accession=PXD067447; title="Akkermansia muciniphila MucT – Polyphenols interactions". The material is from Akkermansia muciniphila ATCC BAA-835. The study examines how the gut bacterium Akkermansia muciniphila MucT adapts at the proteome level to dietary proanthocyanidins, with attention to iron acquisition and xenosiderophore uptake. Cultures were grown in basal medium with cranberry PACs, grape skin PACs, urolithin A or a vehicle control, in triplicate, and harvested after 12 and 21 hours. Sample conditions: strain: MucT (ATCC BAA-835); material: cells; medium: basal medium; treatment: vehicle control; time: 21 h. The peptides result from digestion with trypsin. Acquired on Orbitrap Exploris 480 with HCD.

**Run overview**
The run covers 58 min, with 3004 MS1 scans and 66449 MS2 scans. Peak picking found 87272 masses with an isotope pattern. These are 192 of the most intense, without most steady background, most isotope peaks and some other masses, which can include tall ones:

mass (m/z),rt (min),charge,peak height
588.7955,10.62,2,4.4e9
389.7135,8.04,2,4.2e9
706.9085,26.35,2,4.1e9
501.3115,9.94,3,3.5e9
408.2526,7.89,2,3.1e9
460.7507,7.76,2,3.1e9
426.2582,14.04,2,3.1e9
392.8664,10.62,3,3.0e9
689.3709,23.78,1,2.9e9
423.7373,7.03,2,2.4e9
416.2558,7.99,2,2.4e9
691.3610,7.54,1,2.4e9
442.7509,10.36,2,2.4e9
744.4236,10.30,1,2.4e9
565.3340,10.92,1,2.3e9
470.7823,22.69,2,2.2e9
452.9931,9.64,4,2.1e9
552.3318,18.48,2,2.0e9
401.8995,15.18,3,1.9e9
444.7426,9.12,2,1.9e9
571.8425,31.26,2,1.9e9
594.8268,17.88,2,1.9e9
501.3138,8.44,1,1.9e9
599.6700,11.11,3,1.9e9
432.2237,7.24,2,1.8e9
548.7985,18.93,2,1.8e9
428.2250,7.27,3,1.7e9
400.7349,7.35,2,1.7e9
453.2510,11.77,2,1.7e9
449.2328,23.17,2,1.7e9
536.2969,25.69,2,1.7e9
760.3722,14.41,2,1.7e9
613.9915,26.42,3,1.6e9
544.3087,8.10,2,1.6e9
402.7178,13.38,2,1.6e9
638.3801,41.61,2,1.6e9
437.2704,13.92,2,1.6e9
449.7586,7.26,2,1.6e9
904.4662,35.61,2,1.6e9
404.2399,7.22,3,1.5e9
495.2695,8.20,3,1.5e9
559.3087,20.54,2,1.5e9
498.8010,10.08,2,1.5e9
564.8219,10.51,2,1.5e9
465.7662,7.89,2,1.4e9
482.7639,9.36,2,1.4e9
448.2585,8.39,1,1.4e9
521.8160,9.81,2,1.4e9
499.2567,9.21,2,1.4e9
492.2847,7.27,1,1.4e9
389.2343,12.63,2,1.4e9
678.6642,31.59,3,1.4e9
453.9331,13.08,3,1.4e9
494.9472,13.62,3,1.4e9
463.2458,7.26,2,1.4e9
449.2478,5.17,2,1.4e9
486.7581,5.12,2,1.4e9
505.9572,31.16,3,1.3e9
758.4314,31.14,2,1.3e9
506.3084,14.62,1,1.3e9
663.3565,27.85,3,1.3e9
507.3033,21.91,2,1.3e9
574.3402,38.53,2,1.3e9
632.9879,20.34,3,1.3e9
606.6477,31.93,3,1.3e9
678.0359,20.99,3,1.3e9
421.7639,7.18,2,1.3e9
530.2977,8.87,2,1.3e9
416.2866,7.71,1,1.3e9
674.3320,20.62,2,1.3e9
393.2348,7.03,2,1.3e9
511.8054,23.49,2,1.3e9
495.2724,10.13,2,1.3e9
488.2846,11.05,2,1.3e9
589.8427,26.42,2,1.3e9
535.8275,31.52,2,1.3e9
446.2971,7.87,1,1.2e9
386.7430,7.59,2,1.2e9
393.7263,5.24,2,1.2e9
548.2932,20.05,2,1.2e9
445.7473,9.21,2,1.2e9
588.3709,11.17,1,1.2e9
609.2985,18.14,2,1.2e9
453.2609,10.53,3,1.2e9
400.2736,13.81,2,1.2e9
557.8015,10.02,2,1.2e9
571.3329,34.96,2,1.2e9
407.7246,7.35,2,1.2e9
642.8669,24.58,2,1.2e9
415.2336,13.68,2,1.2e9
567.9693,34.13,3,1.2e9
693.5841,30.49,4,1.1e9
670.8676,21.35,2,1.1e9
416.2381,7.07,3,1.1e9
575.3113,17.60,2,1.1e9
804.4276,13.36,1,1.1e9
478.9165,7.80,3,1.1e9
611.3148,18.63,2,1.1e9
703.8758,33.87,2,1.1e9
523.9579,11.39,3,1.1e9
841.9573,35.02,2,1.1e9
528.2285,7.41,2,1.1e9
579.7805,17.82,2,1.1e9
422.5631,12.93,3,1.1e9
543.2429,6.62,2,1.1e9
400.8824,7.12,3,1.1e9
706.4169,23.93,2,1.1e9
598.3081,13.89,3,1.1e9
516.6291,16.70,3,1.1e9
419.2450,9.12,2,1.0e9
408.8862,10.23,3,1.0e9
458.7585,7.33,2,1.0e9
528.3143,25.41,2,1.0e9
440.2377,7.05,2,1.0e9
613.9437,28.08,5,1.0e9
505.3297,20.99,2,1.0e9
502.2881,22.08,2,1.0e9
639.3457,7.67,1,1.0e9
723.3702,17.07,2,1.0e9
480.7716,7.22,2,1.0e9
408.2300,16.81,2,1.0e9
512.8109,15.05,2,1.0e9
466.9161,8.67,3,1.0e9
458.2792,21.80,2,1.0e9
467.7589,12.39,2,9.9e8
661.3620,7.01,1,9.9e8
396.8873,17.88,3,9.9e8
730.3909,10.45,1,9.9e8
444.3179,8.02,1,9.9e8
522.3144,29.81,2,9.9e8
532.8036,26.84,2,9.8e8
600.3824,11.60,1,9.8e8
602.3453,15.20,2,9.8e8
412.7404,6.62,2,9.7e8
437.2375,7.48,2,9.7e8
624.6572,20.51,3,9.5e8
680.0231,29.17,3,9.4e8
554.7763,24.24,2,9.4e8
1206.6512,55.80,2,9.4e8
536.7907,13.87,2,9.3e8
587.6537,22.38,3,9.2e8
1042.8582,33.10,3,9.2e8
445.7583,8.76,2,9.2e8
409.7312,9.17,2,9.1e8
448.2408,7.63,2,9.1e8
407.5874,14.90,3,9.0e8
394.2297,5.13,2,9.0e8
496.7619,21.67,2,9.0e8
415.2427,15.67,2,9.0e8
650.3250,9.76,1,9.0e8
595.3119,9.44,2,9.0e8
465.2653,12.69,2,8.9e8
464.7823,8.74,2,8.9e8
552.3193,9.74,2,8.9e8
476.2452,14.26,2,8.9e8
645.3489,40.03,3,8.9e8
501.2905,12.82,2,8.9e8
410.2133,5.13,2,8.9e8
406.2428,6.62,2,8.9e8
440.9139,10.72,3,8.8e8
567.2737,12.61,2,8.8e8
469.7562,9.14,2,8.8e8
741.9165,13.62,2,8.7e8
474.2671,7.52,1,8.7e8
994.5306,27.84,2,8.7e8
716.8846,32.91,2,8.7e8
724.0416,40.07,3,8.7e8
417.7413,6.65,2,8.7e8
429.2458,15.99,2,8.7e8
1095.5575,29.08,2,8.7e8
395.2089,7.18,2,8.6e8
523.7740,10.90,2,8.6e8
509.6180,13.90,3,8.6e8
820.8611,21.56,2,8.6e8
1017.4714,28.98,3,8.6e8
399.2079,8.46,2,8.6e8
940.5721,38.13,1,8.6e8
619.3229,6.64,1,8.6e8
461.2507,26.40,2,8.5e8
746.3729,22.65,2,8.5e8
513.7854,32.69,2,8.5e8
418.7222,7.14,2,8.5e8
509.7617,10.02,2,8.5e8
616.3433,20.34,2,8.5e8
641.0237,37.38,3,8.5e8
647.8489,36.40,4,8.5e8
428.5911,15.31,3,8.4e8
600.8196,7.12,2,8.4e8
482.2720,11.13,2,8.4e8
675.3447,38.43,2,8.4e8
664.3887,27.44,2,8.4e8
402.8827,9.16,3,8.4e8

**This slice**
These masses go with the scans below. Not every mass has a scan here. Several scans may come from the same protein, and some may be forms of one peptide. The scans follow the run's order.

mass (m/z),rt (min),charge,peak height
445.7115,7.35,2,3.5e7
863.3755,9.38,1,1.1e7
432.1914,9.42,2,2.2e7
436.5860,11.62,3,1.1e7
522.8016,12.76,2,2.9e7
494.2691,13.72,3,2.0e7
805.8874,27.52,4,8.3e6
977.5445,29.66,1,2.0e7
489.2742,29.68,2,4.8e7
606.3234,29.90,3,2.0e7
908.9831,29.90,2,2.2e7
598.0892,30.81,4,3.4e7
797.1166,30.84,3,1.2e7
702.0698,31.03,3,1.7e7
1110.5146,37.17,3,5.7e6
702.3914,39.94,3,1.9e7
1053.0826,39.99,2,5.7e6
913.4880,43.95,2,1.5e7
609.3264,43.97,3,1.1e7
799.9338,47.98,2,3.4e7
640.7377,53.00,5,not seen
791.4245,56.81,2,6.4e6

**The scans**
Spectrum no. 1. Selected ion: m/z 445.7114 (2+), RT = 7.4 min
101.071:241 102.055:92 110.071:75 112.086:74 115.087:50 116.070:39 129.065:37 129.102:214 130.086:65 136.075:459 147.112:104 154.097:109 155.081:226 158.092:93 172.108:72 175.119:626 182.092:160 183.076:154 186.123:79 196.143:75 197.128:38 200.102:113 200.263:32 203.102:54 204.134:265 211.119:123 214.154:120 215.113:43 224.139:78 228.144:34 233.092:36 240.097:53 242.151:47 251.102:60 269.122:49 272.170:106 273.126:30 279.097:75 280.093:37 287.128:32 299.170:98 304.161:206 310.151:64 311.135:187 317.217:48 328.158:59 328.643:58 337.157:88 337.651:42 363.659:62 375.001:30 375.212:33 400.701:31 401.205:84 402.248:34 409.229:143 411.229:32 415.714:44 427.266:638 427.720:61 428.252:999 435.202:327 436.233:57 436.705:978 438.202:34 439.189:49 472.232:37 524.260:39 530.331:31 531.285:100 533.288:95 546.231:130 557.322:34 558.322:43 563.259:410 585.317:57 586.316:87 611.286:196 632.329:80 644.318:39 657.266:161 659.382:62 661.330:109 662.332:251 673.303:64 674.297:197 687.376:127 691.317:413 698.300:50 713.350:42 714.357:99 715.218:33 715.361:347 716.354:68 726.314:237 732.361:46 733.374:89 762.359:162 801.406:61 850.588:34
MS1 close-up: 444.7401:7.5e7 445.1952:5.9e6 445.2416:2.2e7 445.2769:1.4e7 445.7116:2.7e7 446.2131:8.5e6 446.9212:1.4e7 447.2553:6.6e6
What each peak is: 436.705 [precursor-18(2+)]; 175.119 [y1]; 691.317 [y5]; 563.259 [y4]; 435.202 [y3]; 101.071 [a1]; 304.161 [y2]; 674.297 [y5-17]; 311.135 [b3-17]; 762.359 [y6]; 182.092 [b2-18]; 183.076 [b2-17]; 546.231 [y4-17]; 200.102 [b2]; 158.092 [y1-17]; 102.055 [Imm-E]; 337.157 [y5-18(2+)]; 112.086 [Imm-R-17]; 172.108 [a2]; 673.303 [y5-18]; 310.151 [b3-18]; 328.158 [b3]; 439.189 [b4-17]; 337.651 [y5-17(2+)]; 273.126 [y4-18(2+)]
Rank 1: QAQQMER (confidence 99%)
Protein: L-glutamate gamma-semialdehyde dehydrogenase (Amuc_2066, B2UPA5)

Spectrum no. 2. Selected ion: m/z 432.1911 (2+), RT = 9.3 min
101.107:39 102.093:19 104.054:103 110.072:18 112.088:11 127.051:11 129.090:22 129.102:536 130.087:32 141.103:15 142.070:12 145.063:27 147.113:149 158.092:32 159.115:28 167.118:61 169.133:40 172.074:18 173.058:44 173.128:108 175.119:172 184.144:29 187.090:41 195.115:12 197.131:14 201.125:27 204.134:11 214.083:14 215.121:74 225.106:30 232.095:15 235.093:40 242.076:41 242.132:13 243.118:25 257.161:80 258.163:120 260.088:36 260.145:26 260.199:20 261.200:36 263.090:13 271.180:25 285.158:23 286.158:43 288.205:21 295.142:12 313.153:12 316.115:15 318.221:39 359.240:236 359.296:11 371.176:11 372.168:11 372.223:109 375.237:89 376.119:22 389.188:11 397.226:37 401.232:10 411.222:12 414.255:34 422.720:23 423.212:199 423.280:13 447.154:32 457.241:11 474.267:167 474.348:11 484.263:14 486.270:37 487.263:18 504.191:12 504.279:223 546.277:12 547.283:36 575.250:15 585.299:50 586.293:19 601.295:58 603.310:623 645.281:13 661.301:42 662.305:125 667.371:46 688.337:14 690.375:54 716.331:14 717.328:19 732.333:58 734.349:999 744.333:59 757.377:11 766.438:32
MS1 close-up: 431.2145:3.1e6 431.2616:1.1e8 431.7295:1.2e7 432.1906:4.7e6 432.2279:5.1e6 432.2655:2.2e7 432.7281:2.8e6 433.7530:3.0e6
What each peak is: 129.102 [y1-18]; 147.113 [y1]; 372.223 [y4]; 104.054 [Imm-M]; 257.161 [y3-18]; 732.333 [y7]; 601.295 [y6]; 235.093 [a2]; 101.107 [Imm-K]; 130.087 [y1-17]; 263.090 [b2]; 204.134 [y2]
Rank 1: MMNDPAGK (confidence 90%)
Protein: L-glutamate gamma-semialdehyde dehydrogenase (Amuc_2066, B2UPA5)
Probable co-eluting peptide: KMEDAIR, charge 2, m/z 431.73; its peaks: 175.119 [y1]; 260.145 [b2]; 288.205 [y2]; 359.240 [y3]; 389.188 [b3]; 474.267 [y4]; 575.250 [b5]; 603.310 [y5]; 688.337 [b6]; 734.349 [y6]

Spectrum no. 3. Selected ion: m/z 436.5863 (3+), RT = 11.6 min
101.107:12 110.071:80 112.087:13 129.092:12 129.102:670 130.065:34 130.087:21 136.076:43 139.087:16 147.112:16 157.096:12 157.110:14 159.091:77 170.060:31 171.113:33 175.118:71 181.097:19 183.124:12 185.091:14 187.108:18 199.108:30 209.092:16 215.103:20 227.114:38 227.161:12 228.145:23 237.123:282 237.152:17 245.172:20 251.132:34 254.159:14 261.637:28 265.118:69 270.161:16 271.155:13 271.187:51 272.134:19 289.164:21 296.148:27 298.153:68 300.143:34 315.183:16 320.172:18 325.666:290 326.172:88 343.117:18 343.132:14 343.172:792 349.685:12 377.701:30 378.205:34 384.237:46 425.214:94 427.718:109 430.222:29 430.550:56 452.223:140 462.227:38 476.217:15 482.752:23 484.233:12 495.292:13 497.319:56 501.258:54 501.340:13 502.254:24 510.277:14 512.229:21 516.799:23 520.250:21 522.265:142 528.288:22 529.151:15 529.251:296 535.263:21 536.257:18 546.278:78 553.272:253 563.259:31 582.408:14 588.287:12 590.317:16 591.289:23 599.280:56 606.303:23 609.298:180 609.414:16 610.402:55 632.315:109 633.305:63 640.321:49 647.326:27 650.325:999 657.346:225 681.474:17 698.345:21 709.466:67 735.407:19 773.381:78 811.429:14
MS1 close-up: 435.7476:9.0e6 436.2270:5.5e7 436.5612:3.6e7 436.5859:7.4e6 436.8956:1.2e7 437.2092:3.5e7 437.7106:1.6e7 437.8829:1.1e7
What each peak is: 129.102 [y1-18]; 110.071 [Imm-H]; 709.466 [b6]; 497.319 [b4]; 599.280 [y5]; 610.402 [b5]; 384.237 [b3]; 462.227 [y4]; 300.143 [y5(2+)]; 516.799 [b9(2+)]; 130.087 [y1-17]; 698.345 [y6]; 681.474 [a6]; 147.112 [y1]; 582.408 [a5]; 811.429 [y7]; 112.087 [Imm-R-17]; 271.155 [b2]; 101.107 [Imm-K]
Rank 1: RNIILVHGEEK (confidence 90%)
Protein: Beta-lactamase domain protein (Amuc_0238, B2UMD2)
Probable co-eluting peptide: RADWKPTYNR, charge 3, m/z 436.23; its peaks: 175.118 [y1]; 228.145 [b2]; 289.164 [y2]; 343.172 [b3]; 452.223 [y3]; 529.251 [b4]; 553.272 [y4]; 650.325 [y5]; 657.346 [b5]

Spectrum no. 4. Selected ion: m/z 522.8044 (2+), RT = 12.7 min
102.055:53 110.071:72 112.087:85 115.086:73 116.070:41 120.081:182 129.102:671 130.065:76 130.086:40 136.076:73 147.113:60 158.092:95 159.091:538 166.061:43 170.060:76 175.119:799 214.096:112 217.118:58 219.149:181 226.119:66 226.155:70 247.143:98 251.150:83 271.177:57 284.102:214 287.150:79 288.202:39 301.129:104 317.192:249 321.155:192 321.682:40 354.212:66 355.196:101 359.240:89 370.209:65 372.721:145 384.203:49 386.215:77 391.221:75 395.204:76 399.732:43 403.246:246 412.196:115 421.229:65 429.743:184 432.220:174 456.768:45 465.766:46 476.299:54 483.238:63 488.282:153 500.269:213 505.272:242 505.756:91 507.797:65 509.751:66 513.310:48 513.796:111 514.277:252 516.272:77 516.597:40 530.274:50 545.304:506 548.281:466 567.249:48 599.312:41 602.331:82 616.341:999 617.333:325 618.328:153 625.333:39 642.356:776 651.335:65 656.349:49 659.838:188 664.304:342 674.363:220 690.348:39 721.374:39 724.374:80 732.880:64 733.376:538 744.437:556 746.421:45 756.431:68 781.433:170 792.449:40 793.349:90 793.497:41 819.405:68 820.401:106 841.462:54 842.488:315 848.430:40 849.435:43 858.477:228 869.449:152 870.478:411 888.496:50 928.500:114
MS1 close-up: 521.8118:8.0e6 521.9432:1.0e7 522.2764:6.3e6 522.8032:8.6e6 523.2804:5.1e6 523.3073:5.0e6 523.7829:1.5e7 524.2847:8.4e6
What each peak is: 175.119 [y1]; 642.356 [y6]; 545.304 [y5]; 870.478 [b8]; 842.488 [a8]; 403.246 [b3]; 674.363 [b6]; 120.081 [Imm-F]; 219.149 [a2]; 781.433 [y7-17]; 928.500 [y8-17]; 513.796 [precursor-18(2+)]; 247.143 [b2]; 158.092 [y1-17]; 112.087 [Imm-R-17]; 386.215 [b7(2+)]; 391.221 [y7-17(2+)]; 354.212 [y3-17]; 656.349 [b6-18]; 399.732 [y7(2+)]; 321.682 [y6(2+)]; 625.333 [y6-17]
Rank 1: VFRPSSPVR (confidence 90%)
Protein: L-glutamate gamma-semialdehyde dehydrogenase (Amuc_2066, B2UPA5)
Probable co-eluting peptide: WNKALDAAR, charge 2, m/z 522.78; its peaks: 301.129 [b2]; 317.192 [y3]; 432.220 [y4]; 616.341 [y6]; 744.437 [y7]; 858.477 [y8]

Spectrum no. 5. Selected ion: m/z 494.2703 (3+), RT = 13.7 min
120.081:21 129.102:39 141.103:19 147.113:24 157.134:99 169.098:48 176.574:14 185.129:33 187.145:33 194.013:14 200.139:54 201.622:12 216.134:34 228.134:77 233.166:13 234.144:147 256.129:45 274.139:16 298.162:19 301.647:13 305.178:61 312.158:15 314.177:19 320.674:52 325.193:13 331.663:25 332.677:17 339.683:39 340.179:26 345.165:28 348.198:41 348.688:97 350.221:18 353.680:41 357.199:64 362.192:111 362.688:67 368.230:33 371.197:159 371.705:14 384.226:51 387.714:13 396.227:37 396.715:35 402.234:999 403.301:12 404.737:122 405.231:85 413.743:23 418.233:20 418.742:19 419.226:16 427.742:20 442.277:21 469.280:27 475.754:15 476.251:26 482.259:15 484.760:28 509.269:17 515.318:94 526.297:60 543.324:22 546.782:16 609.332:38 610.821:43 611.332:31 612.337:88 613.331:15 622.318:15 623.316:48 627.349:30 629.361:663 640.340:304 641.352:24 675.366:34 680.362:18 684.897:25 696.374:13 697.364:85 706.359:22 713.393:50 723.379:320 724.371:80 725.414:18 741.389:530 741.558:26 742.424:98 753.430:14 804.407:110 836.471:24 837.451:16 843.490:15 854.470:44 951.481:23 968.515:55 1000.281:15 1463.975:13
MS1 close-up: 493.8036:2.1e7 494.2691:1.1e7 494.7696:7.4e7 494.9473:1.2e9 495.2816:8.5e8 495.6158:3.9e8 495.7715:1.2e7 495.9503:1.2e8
What each peak is: 228.134 [b2]; 305.178 [y3]; 200.139 [a2]; 384.226 [b4]; 348.198 [y6(2+)]; 129.102 [y1-18]; 339.683 [y6-17(2+)]; 675.366 [y13-18(2+)]; 611.332 [b6-17]; 627.349 [y12(2+)]; 147.113 [y1]; 120.081 [Imm-F]; 418.233 [y8-18(2+)]
Rank 1: LNGVIMTGSFRTGK (confidence 80%) or other (confidence 20%)
Protein: a variant or close relative of L-glutamate gamma-semialdehyde dehydrogenase (Amuc_2066, B2UPA5), if the peptide is right

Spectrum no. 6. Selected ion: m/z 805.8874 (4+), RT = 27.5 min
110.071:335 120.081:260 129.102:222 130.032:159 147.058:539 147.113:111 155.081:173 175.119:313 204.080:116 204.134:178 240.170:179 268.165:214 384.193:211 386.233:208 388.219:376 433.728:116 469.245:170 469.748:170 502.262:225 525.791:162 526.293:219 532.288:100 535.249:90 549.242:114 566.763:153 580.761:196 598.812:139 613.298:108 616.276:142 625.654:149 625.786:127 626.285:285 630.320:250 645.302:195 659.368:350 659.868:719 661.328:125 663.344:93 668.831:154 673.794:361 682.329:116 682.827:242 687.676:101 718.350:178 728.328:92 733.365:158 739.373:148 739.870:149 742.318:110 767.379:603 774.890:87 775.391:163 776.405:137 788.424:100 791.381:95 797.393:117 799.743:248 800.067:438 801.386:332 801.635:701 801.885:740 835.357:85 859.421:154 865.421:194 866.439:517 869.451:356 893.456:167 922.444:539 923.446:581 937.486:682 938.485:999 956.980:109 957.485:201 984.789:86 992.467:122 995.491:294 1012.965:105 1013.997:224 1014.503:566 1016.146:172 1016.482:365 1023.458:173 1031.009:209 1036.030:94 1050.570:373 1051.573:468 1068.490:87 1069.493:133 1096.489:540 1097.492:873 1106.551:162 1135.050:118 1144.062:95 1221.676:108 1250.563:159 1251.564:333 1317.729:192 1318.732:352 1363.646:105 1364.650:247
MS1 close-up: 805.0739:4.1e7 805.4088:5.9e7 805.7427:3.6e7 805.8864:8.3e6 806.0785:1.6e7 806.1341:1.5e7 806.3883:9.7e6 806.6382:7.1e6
What each peak is: 801.885 [precursor-17(4+) 13C]; 801.635 [precursor-17(4+)]; 1016.482 [b27(3+) 13C]; 673.794 [b12(2+)]; 869.451 [y15(2+)]; 110.071 [Imm-H]; 801.386 [precursor-18(4+)]; 175.119 [y1]; 995.491 [y17(2+)]; 120.081 [Imm-F]; 1031.009 [y18(2+)]; 386.233 [y7(2+)]; 580.761 [b10(2+)]; 645.302 [b5]; 1023.458 [b9]; 1016.146 [b27(3+)]; 733.365 [y19(3+)]; 859.421 [y23(3+)]; 625.654 [y16(3+)]; 616.276 [b11(2+)]; 598.812 [y10(2+)]; 742.318 [b13(2+)]; 1012.965 [b18(2+)]; 687.676 [y18(3+)]; 835.357 [b15(2+)]
Rank 1: IREMDSFSGHADHGELLEYFDRTGGPKR (confidence 90%)
Protein: Beta-lactamase domain protein (Amuc_0238, B2UMD2)

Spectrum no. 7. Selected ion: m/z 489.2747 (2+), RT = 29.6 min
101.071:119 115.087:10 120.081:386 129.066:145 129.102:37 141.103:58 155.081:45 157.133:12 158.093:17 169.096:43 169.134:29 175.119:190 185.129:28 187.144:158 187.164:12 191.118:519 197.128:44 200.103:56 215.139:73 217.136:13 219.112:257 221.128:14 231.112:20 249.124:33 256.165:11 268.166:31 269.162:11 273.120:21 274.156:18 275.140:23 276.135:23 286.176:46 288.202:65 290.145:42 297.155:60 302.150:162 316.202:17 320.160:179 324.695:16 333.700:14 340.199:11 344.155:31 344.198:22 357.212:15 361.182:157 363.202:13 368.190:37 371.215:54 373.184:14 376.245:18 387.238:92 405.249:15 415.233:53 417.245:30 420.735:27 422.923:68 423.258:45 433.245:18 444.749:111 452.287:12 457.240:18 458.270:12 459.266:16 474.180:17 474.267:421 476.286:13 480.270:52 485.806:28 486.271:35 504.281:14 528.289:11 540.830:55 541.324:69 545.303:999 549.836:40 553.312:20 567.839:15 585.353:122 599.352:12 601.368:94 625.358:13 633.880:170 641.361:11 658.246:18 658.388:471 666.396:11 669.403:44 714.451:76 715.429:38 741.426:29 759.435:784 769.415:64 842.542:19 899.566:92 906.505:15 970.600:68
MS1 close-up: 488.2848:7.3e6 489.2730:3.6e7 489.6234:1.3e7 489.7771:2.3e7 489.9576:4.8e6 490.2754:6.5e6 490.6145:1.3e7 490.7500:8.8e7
What each peak is: 545.303 [y5]; 759.435 [y7]; 191.118 [a2]; 658.388 [y6]; 474.267 [y4]; 120.081 [Imm-F]; 219.112 [b2]; 175.119 [y1]; 320.160 [b3]; 302.150 [b3-18]; 187.144 [internal TL-28]; 361.182 [y3]; 444.749 [y8-18(2+)]; 215.139 [internal TL]; 371.215 [y7-18(2+)]; 415.233 [b4-18]; 480.270 [precursor-18(2+)]; 286.176 [internal TLA]; 197.128 [internal TL-18]; 290.145 [y2]; 486.271 [b5-18]; 249.124 [internal FT]; 268.166 [internal TLA-18]; 344.155 [y3-17]; 741.426 [y7-18]; 185.129 [internal LA]; 273.120 [y2-17]; 231.112 [internal FT-18]; 457.240 [y4-17]; 433.245 [b4]; 158.093 [y1-17]; 405.249 [a4]; 906.505 [y8]; 504.281 [b5]; 221.128 [internal FT-28]; 476.286 [a5]; 157.133 [internal LA-28]; 599.352 [b6-18]; 641.361 [y6-17]; 256.165 [internal ALA]
Rank 1: AFTLALADR (confidence 99%)
Protein: L-glutamate gamma-semialdehyde dehydrogenase (Amuc_2066, B2UPA5)
Probable co-eluting peptide: GAAPAQAGKLLAELR, charge 3, m/z 489.29; its peaks: 129.066 [b2]; 200.103 [b3]; 288.202 [y2]; 297.155 [b4]; 368.190 [b5]; 417.245 [y3]; 601.368 [y5]; 714.451 [y6]; 842.542 [y7]; 899.566 [y8]; 970.600 [y9]

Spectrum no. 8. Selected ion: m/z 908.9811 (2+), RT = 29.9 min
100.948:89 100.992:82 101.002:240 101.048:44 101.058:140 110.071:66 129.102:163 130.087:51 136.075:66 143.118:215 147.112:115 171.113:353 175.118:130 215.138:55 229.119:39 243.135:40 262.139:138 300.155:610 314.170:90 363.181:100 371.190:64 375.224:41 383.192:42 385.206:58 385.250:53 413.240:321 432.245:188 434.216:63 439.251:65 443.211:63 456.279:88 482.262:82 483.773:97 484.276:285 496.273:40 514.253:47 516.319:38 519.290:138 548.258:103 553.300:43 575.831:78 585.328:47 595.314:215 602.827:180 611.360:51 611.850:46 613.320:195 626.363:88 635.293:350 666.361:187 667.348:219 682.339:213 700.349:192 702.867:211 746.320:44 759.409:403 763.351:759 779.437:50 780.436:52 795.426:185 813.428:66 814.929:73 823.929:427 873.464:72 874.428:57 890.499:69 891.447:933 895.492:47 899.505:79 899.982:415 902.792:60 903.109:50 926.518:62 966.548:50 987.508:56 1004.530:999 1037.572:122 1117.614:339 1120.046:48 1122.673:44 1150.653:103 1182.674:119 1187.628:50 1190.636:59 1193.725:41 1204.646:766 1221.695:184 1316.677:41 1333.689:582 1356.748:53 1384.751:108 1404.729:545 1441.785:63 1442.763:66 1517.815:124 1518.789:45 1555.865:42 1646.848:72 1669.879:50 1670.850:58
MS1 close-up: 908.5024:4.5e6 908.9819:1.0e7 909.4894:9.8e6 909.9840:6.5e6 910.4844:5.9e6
What each peak is: 1004.530 [y9]; 891.447 [y8]; 1204.646 [y11]; 763.351 [y7]; 300.155 [b3]; 1333.689 [y12]; 1404.729 [y13]; 823.929 [y15(2+)]; 899.982 [precursor-18(2+)]; 759.409 [y14(2+)]; 171.113 [b2]; 635.293 [y6]; 1117.614 [y10]; 413.240 [b4]; 484.276 [b5]; 667.348 [y12(2+)]; 143.118 [a2]; 595.314 [b6-18]; 682.339 [b7-18]; 702.867 [y13(2+)]; 613.320 [b6]; 700.349 [b7]; 795.426 [b8-18]; 602.827 [y11(2+)]; 175.118 [y1]; 1517.815 [y14]; 1182.674 [b11]; 548.258 [y5]; 363.181 [y3]; 314.170 [internal ELA]; 456.279 [a5]; 814.929 [y15-18(2+)]; 873.464 [y16(2+)]; 1646.848 [y15]; 813.428 [b8]; 434.216 [y4]; 443.211 [internal ELAE]; 926.518 [b9]; 874.428 [y8-17]; 987.508 [y9-17]; 215.138 [internal EL-28]; 1187.628 [y11-17]; 585.328 [a6]; 746.320 [y7-17]; 243.135 [internal EL]; 229.119 [internal VE]
Rank 1: AVELAESILKQSNAGMR (confidence 99%)
Protein: L-glutamate gamma-semialdehyde dehydrogenase (Amuc_2066, B2UPA5)

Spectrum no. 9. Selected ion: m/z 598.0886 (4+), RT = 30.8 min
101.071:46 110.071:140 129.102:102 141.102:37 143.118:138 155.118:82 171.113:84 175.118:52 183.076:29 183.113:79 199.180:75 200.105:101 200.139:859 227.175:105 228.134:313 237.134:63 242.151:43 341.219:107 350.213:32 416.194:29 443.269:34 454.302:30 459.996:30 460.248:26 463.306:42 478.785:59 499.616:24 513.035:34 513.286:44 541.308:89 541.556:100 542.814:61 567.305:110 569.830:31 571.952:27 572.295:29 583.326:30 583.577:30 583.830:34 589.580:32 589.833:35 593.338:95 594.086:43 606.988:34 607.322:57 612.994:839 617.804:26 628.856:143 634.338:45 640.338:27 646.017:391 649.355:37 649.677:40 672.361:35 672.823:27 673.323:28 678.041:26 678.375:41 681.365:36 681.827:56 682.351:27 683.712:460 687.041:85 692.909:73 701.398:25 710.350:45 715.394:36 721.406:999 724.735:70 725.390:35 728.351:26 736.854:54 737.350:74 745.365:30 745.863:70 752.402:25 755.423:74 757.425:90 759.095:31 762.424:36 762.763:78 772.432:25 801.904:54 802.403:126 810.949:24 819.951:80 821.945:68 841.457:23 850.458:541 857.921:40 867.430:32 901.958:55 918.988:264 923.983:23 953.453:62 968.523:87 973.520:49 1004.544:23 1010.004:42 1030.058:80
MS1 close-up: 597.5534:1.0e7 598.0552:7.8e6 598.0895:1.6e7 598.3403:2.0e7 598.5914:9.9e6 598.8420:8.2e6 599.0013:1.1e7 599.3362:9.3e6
What each peak is: 721.406 [y20(3+)]; 200.139 [a2]; 612.994 [y17(3+)]; 850.458 [y16(2+)]; 683.712 [y19(3+)]; 646.017 [y18(3+)]; 228.134 [b2]; 918.988 [y17(2+)]; 628.856 [y12(2+)]; 110.071 [Imm-H]; 567.305 [y16(3+)]; 341.219 [b3]; 227.175 [internal II]; 200.105 [internal QA]; 541.556 [y20(4+) 13C]; 593.338 [y11(2+)]; 757.425 [y14(2+)]; 541.308 [y20(4+)]; 968.523 [y18(2+)]; 199.180 [internal II-28]; 755.423 [y7-17]; 692.909 [y13(2+)]; 821.945 [y15(2+)]; 237.134 [internal VH]; 542.814 [y10(2+)]; 478.785 [y9(2+)]; 175.118 [y1]; 101.071 [Imm-Q]; 513.286 [y19(4+) 13C]; 242.151 [internal LAG]; 463.306 [internal ILVH]; 513.035 [y19(4+)]; 443.269 [y8(2+)]; 759.095 [y21(3+)]; 454.302 [b4]; 701.398 [y6]; 841.457 [y16-18(2+)]
Rank 1: NIILVHGEEKATQALAGALRER (confidence 99%)
Protein: Beta-lactamase domain protein (Amuc_0238, B2UMD2)

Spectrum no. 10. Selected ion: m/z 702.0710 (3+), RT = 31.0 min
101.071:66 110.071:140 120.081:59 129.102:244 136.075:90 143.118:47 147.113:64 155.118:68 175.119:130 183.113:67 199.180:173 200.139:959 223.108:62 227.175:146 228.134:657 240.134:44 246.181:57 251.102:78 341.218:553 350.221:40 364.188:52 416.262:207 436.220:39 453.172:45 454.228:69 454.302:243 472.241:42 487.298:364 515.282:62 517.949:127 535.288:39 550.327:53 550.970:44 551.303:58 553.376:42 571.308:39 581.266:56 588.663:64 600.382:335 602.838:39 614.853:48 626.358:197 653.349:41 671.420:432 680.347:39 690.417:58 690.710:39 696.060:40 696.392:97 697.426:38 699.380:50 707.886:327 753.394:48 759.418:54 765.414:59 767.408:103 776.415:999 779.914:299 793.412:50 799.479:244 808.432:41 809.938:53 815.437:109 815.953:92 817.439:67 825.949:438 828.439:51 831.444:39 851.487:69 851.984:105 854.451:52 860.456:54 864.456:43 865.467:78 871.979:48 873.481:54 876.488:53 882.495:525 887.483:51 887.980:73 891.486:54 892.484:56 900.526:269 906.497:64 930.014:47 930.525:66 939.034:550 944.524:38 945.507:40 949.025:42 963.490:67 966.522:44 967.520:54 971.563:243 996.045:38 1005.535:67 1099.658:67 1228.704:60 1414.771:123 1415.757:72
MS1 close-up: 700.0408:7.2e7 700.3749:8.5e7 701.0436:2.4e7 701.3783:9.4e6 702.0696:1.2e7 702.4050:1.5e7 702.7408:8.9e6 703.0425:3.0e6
Against scan 9, the neutral mass is about 285.13 Da lighter. Shared peaks include that scan's b2, b3, b4 and y1. Moved by the same mass, divided by the ion's charge: scan 9's y6 to 416.262 (y4 here), y14(2+) to 614.853 (y12(2+) here), y16(2+) to 707.886 (y14(2+) here), y17(2+) to 776.415 (y15(2+) here), y18(2+) to 825.949 (y16(2+) here).
What each peak is: 776.415 [y15(2+)]; 200.139 [a2]; 228.134 [b2]; 341.218 [b3]; 939.034 [y18(2+)]; 882.495 [y17(2+)]; 825.949 [y16(2+)]; 671.420 [y7]; 487.298 [y5]; 600.382 [y6]; 707.886 [y14(2+)]; 900.526 [y9]; 799.479 [y8]; 454.302 [b4]; 971.563 [y10]; 416.262 [y4]; 626.358 [y18(3+)]; 199.180 [internal II-28]; 227.175 [internal II]; 110.071 [Imm-H]; 175.119 [y1]; 1414.771 [y14]; 767.408 [y15-18(2+)]; 696.392 [precursor-17(3+)]; 1415.757 [b13-18]; 1005.535 [b9]; 817.439 [y16-17(2+)]; 1099.658 [y11]; 101.071 [Imm-Q]; 930.525 [y18-17(2+)]; 588.663 [y17(3+)]; 1228.704 [y12]; 873.481 [b17(2+)]; 876.488 [b8]; 550.327 [y11(2+)]; 614.853 [y12(2+)]; 453.172 [internal HGEE]; 553.376 [b5]; 696.060 [precursor-18(3+)]; 350.221 [internal LVH]; 602.838 [b11(2+)]
Rank 1: NIILVHGEEKATQALAGALR (confidence 99%)
Protein: Beta-lactamase domain protein (Amuc_0238, B2UMD2)

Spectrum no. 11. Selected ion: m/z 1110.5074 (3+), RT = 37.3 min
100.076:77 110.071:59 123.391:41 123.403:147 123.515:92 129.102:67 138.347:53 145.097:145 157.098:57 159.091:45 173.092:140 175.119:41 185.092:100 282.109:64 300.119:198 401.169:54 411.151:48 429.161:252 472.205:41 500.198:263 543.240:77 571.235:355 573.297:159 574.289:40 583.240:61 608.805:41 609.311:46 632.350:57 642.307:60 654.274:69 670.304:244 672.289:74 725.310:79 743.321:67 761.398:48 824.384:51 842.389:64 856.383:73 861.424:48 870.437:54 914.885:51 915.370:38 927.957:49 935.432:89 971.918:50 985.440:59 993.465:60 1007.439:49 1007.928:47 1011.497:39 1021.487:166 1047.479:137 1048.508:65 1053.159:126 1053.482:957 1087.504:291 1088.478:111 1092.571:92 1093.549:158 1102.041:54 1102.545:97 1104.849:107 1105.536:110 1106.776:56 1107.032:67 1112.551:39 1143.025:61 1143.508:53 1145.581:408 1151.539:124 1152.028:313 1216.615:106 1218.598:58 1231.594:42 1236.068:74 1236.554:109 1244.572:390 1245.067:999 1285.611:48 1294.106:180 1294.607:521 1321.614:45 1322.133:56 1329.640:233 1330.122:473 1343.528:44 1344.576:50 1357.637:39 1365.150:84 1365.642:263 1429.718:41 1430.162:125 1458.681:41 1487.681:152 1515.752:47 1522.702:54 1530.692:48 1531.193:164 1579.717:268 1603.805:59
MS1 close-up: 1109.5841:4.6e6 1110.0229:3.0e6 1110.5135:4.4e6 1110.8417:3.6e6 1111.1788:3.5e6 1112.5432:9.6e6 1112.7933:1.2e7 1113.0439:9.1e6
What each peak is: no assignments
Rank 1: no peptide assigned

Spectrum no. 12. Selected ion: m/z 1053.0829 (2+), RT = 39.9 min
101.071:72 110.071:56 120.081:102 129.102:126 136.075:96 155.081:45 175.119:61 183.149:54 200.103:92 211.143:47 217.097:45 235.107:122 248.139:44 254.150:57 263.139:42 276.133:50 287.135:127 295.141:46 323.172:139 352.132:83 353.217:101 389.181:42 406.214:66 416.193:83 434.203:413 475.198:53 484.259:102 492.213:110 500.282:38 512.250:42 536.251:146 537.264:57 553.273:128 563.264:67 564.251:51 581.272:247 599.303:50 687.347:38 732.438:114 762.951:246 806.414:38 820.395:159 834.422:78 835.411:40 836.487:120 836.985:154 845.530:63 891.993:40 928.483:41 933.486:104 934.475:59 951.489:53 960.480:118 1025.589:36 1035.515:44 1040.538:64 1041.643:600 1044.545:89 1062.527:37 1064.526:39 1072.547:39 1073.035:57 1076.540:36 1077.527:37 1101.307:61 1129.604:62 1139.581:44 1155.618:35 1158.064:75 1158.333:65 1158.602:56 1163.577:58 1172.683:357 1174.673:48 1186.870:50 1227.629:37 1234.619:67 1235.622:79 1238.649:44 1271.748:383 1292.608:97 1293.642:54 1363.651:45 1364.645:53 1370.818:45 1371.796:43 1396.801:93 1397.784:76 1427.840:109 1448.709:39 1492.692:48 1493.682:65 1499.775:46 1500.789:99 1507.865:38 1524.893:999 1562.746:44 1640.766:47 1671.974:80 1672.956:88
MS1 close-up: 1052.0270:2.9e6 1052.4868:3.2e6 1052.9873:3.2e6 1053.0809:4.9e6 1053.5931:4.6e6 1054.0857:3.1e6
What each peak is: 1524.893 [y14]; 1041.643 [y9]; 434.203 [b4]; 1271.748 [y11]; 1172.683 [y10]; 581.272 [b5]; 762.951 [y14(2+)]; 836.985 [y15(2+) 13C]; 287.135 [internal SAQ]; 129.102 [y1-18]; 235.107 [b2]; 836.487 [y15(2+)]; 732.438 [y6]; 1427.840 [y13]; 933.486 [b9]; 484.259 [internal PGVVM]; 120.081 [Imm-F]; 353.217 [internal PGVV]; 200.103 [internal AQ]; 416.193 [b4-18]; 1671.974 [y15]; 834.422 [b8]; 101.071 [Imm-Q]; 563.264 [b5-18]; 845.530 [y7]; 254.150 [internal PGV]; 564.251 [b5-17]; 276.133 [internal QF]; 155.081 [internal PG]; 217.097 [b2-18]; 1370.818 [y12]; 248.139 [internal QF-28]; 891.993 [y16-17(2+)]; 1064.526 [b10]; 1507.865 [y14-17]
Rank 1: FSAQFPGVVMPVITSQLRK (confidence 99%)
Protein: L-glutamate gamma-semialdehyde dehydrogenase (Amuc_2066, B2UPA5)

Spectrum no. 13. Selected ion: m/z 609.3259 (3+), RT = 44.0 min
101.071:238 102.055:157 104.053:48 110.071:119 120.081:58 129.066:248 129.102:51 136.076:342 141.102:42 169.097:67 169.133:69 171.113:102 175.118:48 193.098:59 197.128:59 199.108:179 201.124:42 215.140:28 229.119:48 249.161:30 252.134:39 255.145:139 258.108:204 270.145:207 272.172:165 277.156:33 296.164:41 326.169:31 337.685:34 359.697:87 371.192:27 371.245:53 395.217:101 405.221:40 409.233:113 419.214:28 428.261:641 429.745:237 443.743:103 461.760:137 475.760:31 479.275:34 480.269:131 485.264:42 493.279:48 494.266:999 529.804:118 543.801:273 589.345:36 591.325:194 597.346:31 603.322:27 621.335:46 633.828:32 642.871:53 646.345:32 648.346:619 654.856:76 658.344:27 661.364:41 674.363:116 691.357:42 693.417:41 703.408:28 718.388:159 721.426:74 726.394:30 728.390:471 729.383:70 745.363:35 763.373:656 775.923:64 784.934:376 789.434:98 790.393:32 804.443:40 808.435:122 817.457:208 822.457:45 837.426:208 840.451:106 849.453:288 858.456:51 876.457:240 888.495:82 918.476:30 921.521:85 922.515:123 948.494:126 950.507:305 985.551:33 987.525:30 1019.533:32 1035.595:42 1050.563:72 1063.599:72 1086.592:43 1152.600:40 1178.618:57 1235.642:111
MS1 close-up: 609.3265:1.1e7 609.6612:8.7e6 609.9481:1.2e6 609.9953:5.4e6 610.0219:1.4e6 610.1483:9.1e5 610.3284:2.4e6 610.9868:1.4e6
What each peak is: 763.373 [y7]; 428.261 [y4]; 648.346 [y6]; 728.390 [y12(2+)]; 784.934 [y13(2+)]; 136.076 [Imm-Y]; 950.507 [b8]; 849.453 [y14(2+)]; 129.066 [b2]; 876.457 [y8]; 101.071 [a2]; 837.426 [b7]; 258.108 [b3]; 591.325 [y5]; 272.172 [y2]; 102.055 [Imm-E]; 255.145 [y2-17]; 922.515 [a8]; 674.363 [b6]; 1235.642 [b11]; 840.451 [y14-18(2+)]; 654.856 [y11(2+)]; 1063.599 [b9]; 169.133 [internal VP-28]; 775.923 [y13-18(2+)]; 197.128 [internal VP]; 120.081 [Imm-F]; 1178.618 [b10]; 229.119 [internal LD]; 175.118 [y1]; 1035.595 [a9]; 201.124 [internal LD-28]; 296.164 [y5(2+)]; 1152.600 [y10]; 745.363 [y7-18]; 337.685 [b6(2+)]; 277.156 [internal YL]; 646.345 [y11-17(2+)]; 475.760 [b8(2+)]; 249.161 [internal YL-28]; 419.214 [b7(2+)]; 603.322 [precursor-18(3+)]; 371.192 [b4]
Rank 1: GAELFRYLLDGYGVPR (confidence 99%)
Protein: L-glutamate gamma-semialdehyde dehydrogenase (Amuc_2066, B2UPA5)

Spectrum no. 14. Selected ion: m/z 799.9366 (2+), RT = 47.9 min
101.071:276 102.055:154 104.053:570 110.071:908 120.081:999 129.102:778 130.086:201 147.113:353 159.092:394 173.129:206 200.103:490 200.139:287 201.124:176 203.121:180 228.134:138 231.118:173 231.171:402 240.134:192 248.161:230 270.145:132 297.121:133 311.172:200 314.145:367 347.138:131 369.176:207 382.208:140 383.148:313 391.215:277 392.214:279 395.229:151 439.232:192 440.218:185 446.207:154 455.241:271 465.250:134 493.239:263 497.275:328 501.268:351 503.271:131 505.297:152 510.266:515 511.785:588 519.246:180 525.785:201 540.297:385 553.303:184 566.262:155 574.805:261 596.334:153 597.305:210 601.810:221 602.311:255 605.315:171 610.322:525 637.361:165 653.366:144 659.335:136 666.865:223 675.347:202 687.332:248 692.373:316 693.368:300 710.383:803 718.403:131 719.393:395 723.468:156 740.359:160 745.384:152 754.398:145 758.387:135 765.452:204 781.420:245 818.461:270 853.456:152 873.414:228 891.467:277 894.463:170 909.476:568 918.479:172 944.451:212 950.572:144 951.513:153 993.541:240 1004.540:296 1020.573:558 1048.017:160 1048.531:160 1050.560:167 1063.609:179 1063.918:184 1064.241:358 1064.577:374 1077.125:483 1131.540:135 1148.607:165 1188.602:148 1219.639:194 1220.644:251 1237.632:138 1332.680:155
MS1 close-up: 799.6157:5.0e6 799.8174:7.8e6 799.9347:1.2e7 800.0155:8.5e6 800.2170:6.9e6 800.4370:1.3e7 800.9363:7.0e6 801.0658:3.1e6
What each peak is: 710.383 [b7]; 104.053 [Imm-M]; 909.476 [b9]; 510.266 [b5]; 200.103 [b2]; 231.171 [y2]; 314.145 [b3]; 692.373 [b7-18]; 1004.540 [b10-18]; 891.467 [b9-18]; 101.071 [a1]; 493.239 [b5-17]; 1220.644 [b13-18 13C]; 781.420 [b8]; 597.305 [b6]; 311.172 [internal NPV]; 1219.639 [b13-18]; 1148.607 [b12-18]; 382.208 [internal ANPV]; 297.121 [b3-17]; 347.138 [internal GSAM]
Rank 1: QANPVSIAQLGSAMVL (confidence 99%)
Protein: Beta-lactamase domain protein (Amuc_0238, B2UMD2)
Probable co-eluting peptide: MNHPRKDLLNISSLTDEEIHTLLDSAGPMKELFTK, charge 5, m/z 799.61; its peaks: 147.113 [y1]; 248.161 [y2]; 383.148 [b3]; 395.229 [y3]; 765.452 [y6]; 993.541 [y8]; 1050.560 [y9]

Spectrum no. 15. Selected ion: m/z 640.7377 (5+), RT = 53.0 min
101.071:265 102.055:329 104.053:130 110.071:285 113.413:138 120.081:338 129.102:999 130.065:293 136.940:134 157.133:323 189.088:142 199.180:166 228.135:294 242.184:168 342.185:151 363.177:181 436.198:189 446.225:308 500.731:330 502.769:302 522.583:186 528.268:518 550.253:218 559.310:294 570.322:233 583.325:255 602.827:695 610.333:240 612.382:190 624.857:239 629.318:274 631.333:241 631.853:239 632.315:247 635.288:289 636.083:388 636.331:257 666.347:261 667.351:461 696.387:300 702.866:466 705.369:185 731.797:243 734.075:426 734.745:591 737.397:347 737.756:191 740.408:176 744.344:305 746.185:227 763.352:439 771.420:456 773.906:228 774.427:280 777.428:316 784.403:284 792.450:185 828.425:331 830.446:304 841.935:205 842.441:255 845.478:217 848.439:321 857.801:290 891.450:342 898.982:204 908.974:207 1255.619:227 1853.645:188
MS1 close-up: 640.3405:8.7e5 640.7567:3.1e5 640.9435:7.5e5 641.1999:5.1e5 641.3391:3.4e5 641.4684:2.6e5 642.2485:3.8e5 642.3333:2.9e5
Against scan 8, this peptide measures about 1382.70 Da heavier. Recurring here: scan 8's y3, y6, y7, y8, y11(2+), y12(2+) and y13(2+).
What each peak is: 602.827 [y11(2+)]; 528.268 [b4]; 702.866 [y13(2+)]; 667.351 [y12(2+)]; 763.352 [y7]; 734.075 [y21(3+)]; 891.450 [y8]; 500.731 [b8(2+)]; 102.055 [Imm-E]; 777.428 [b14(2+)]; 446.225 [y8(2+)]; 744.344 [b6]; 502.769 [y9(2+)]; 696.387 [y20(3+)]; 559.310 [y10(2+)]; 857.801 [y24(3+)]; 635.288 [y6]; 629.318 [b5]; 101.071 [Imm-Q]; 842.441 [b15(2+) 13C]; 1255.619 [b11]; 908.974 [y17(2+)]; 841.935 [b15(2+)]; 363.177 [y3]; 342.185 [b3]; 104.053 [Imm-M]
Rank 1: RGQWTDQQLAAKAVELAESILKQSNAGMR (confidence 99%)
Protein: L-glutamate gamma-semialdehyde dehydrogenase (Amuc_2066, B2UPA5)

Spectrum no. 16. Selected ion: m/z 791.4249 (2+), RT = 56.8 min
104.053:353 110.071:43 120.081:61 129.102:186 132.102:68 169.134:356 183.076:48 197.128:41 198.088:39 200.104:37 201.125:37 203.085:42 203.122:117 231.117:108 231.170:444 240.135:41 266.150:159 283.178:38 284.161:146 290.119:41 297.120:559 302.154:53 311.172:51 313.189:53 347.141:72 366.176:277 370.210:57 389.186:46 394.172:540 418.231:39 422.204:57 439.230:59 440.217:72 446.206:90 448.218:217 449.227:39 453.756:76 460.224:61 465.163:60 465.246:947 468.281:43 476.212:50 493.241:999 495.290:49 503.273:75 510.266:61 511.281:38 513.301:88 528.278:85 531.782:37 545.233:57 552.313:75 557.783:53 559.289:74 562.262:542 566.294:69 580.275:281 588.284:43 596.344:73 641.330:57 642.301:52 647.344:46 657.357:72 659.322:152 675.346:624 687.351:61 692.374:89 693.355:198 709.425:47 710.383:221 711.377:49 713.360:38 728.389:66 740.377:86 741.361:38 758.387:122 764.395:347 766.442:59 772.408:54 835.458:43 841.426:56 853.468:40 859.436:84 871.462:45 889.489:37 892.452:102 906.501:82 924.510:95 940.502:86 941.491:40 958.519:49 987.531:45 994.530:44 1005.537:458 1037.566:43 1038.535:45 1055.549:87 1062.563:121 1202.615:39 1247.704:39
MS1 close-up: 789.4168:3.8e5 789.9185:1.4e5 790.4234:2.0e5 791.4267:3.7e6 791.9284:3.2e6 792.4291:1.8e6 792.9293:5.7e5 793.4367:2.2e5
Against scan 14, the neutral mass is about 17.02 Da lighter. The peaks in common include that scan's y2. Shifted by that mass: scan 14's b2 to 183.076, b3 to 297.120, b5 to 493.241, b6 to 580.275, b7 to 693.355.
What each peak is: 493.241 [b5]; 465.246 [a5]; 675.346 [b7-18]; 297.120 [b3]; 562.262 [b6-18]; 394.172 [b4]; 1005.537 [b10]; 231.170 [y2]; 169.134 [internal PV-28]; 104.053 [Imm-M]; 764.395 [b8]; 580.275 [b6]; 366.176 [a4]; 693.355 [b7]; 266.150 [internal PVS-18]; 284.161 [internal PVS]; 1062.563 [b11]; 203.122 [internal MV-28]; 231.117 [internal MV]; 892.452 [b9]; 559.289 [y6-18]; 596.344 [internal PVSIAQ]; 347.141 [internal GSAM]; 132.102 [y1]; 370.210 [internal AQLG]; 302.154 [internal AMV]; 313.189 [internal IAQ]; 311.172 [internal NPV]; 476.212 [b5-17]; 183.076 [b2]; 389.186 [internal SAMV]; 987.531 [b10-18]; 468.281 [internal PVSIA]; 203.085 [internal AM]; 197.128 [internal PV]; 290.119 [internal SAM]; 1202.615 [b13-18]; 889.489 [y9]; 200.104 [internal AQ]; 201.125 [internal SI]
Rank 1: (pyro)-QANPVSIAQLGSAMVL (confidence 90%)
Protein: Beta-lactamase domain protein (Amuc_0238, B2UMD2)

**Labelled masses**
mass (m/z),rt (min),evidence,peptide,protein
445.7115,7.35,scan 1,QAQQMER,L-glutamate gamma-semialdehyde dehydrogenase (B2UPA5)
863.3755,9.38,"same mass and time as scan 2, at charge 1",MMNDPAGK,L-glutamate gamma-semialdehyde dehydrogenase (B2UPA5)
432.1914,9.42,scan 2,MMNDPAGK,L-glutamate gamma-semialdehyde dehydrogenase (B2UPA5)
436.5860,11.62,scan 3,RNIILVHGEEK,Beta-lactamase domain protein (B2UMD2)
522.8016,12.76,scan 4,VFRPSSPVR,L-glutamate gamma-semialdehyde dehydrogenase (B2UPA5)
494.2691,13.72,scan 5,LNGVIMTGSFRTGK (uncertain),"a variant or close relative of L-glutamate gamma-semialdehyde dehydrogenase (B2UPA5), if the peptide is right"
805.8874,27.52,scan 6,IREMDSFSGHADHGELLEYFDRTGGPKR,Beta-lactamase domain protein (B2UMD2)
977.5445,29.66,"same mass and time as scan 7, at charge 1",AFTLALADR,L-glutamate gamma-semialdehyde dehydrogenase (B2UPA5)
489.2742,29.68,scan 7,AFTLALADR,L-glutamate gamma-semialdehyde dehydrogenase (B2UPA5)
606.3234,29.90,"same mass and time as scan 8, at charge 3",AVELAESILKQSNAGMR,L-glutamate gamma-semialdehyde dehydrogenase (B2UPA5)
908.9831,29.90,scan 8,AVELAESILKQSNAGMR,L-glutamate gamma-semialdehyde dehydrogenase (B2UPA5)
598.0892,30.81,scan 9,NIILVHGEEKATQALAGALRER,Beta-lactamase domain protein (B2UMD2)
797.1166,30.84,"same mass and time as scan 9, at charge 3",NIILVHGEEKATQALAGALRER,Beta-lactamase domain protein (B2UMD2)
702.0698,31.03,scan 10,NIILVHGEEKATQALAGALR,Beta-lactamase domain protein (B2UMD2)
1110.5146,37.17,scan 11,no label,-
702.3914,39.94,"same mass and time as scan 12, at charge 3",FSAQFPGVVMPVITSQLRK,L-glutamate gamma-semialdehyde dehydrogenase (B2UPA5)
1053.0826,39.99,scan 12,FSAQFPGVVMPVITSQLRK,L-glutamate gamma-semialdehyde dehydrogenase (B2UPA5)
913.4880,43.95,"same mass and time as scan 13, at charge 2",GAELFRYLLDGYGVPR,L-glutamate gamma-semialdehyde dehydrogenase (B2UPA5)
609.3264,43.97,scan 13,GAELFRYLLDGYGVPR,L-glutamate gamma-semialdehyde dehydrogenase (B2UPA5)
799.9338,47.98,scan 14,QANPVSIAQLGSAMVL,Beta-lactamase domain protein (B2UMD2)
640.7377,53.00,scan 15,RGQWTDQQLAAKAVELAESILKQSNAGMR,L-glutamate gamma-semialdehyde dehydrogenase (B2UPA5)
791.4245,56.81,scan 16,(pyro)-QANPVSIAQLGSAMVL,Beta-lactamase domain protein (B2UMD2)

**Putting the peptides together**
- Scans 1, 2, 4, 7, 8, 12, 13 and 15: 8 peptides of L-glutamate gamma-semialdehyde dehydrogenase (Amuc_2066, B2UPA5). These scans cover residues 15-43, 49-97 and 113-131 of its 1193 residues. Scan 5 may belong here too.
- Scans 3, 6, 9, 10, 14 and 16: 5 peptides of Beta-lactamase domain protein (Amuc_0238, B2UMD2). These scans cover residues 403-468 of its 468 residues.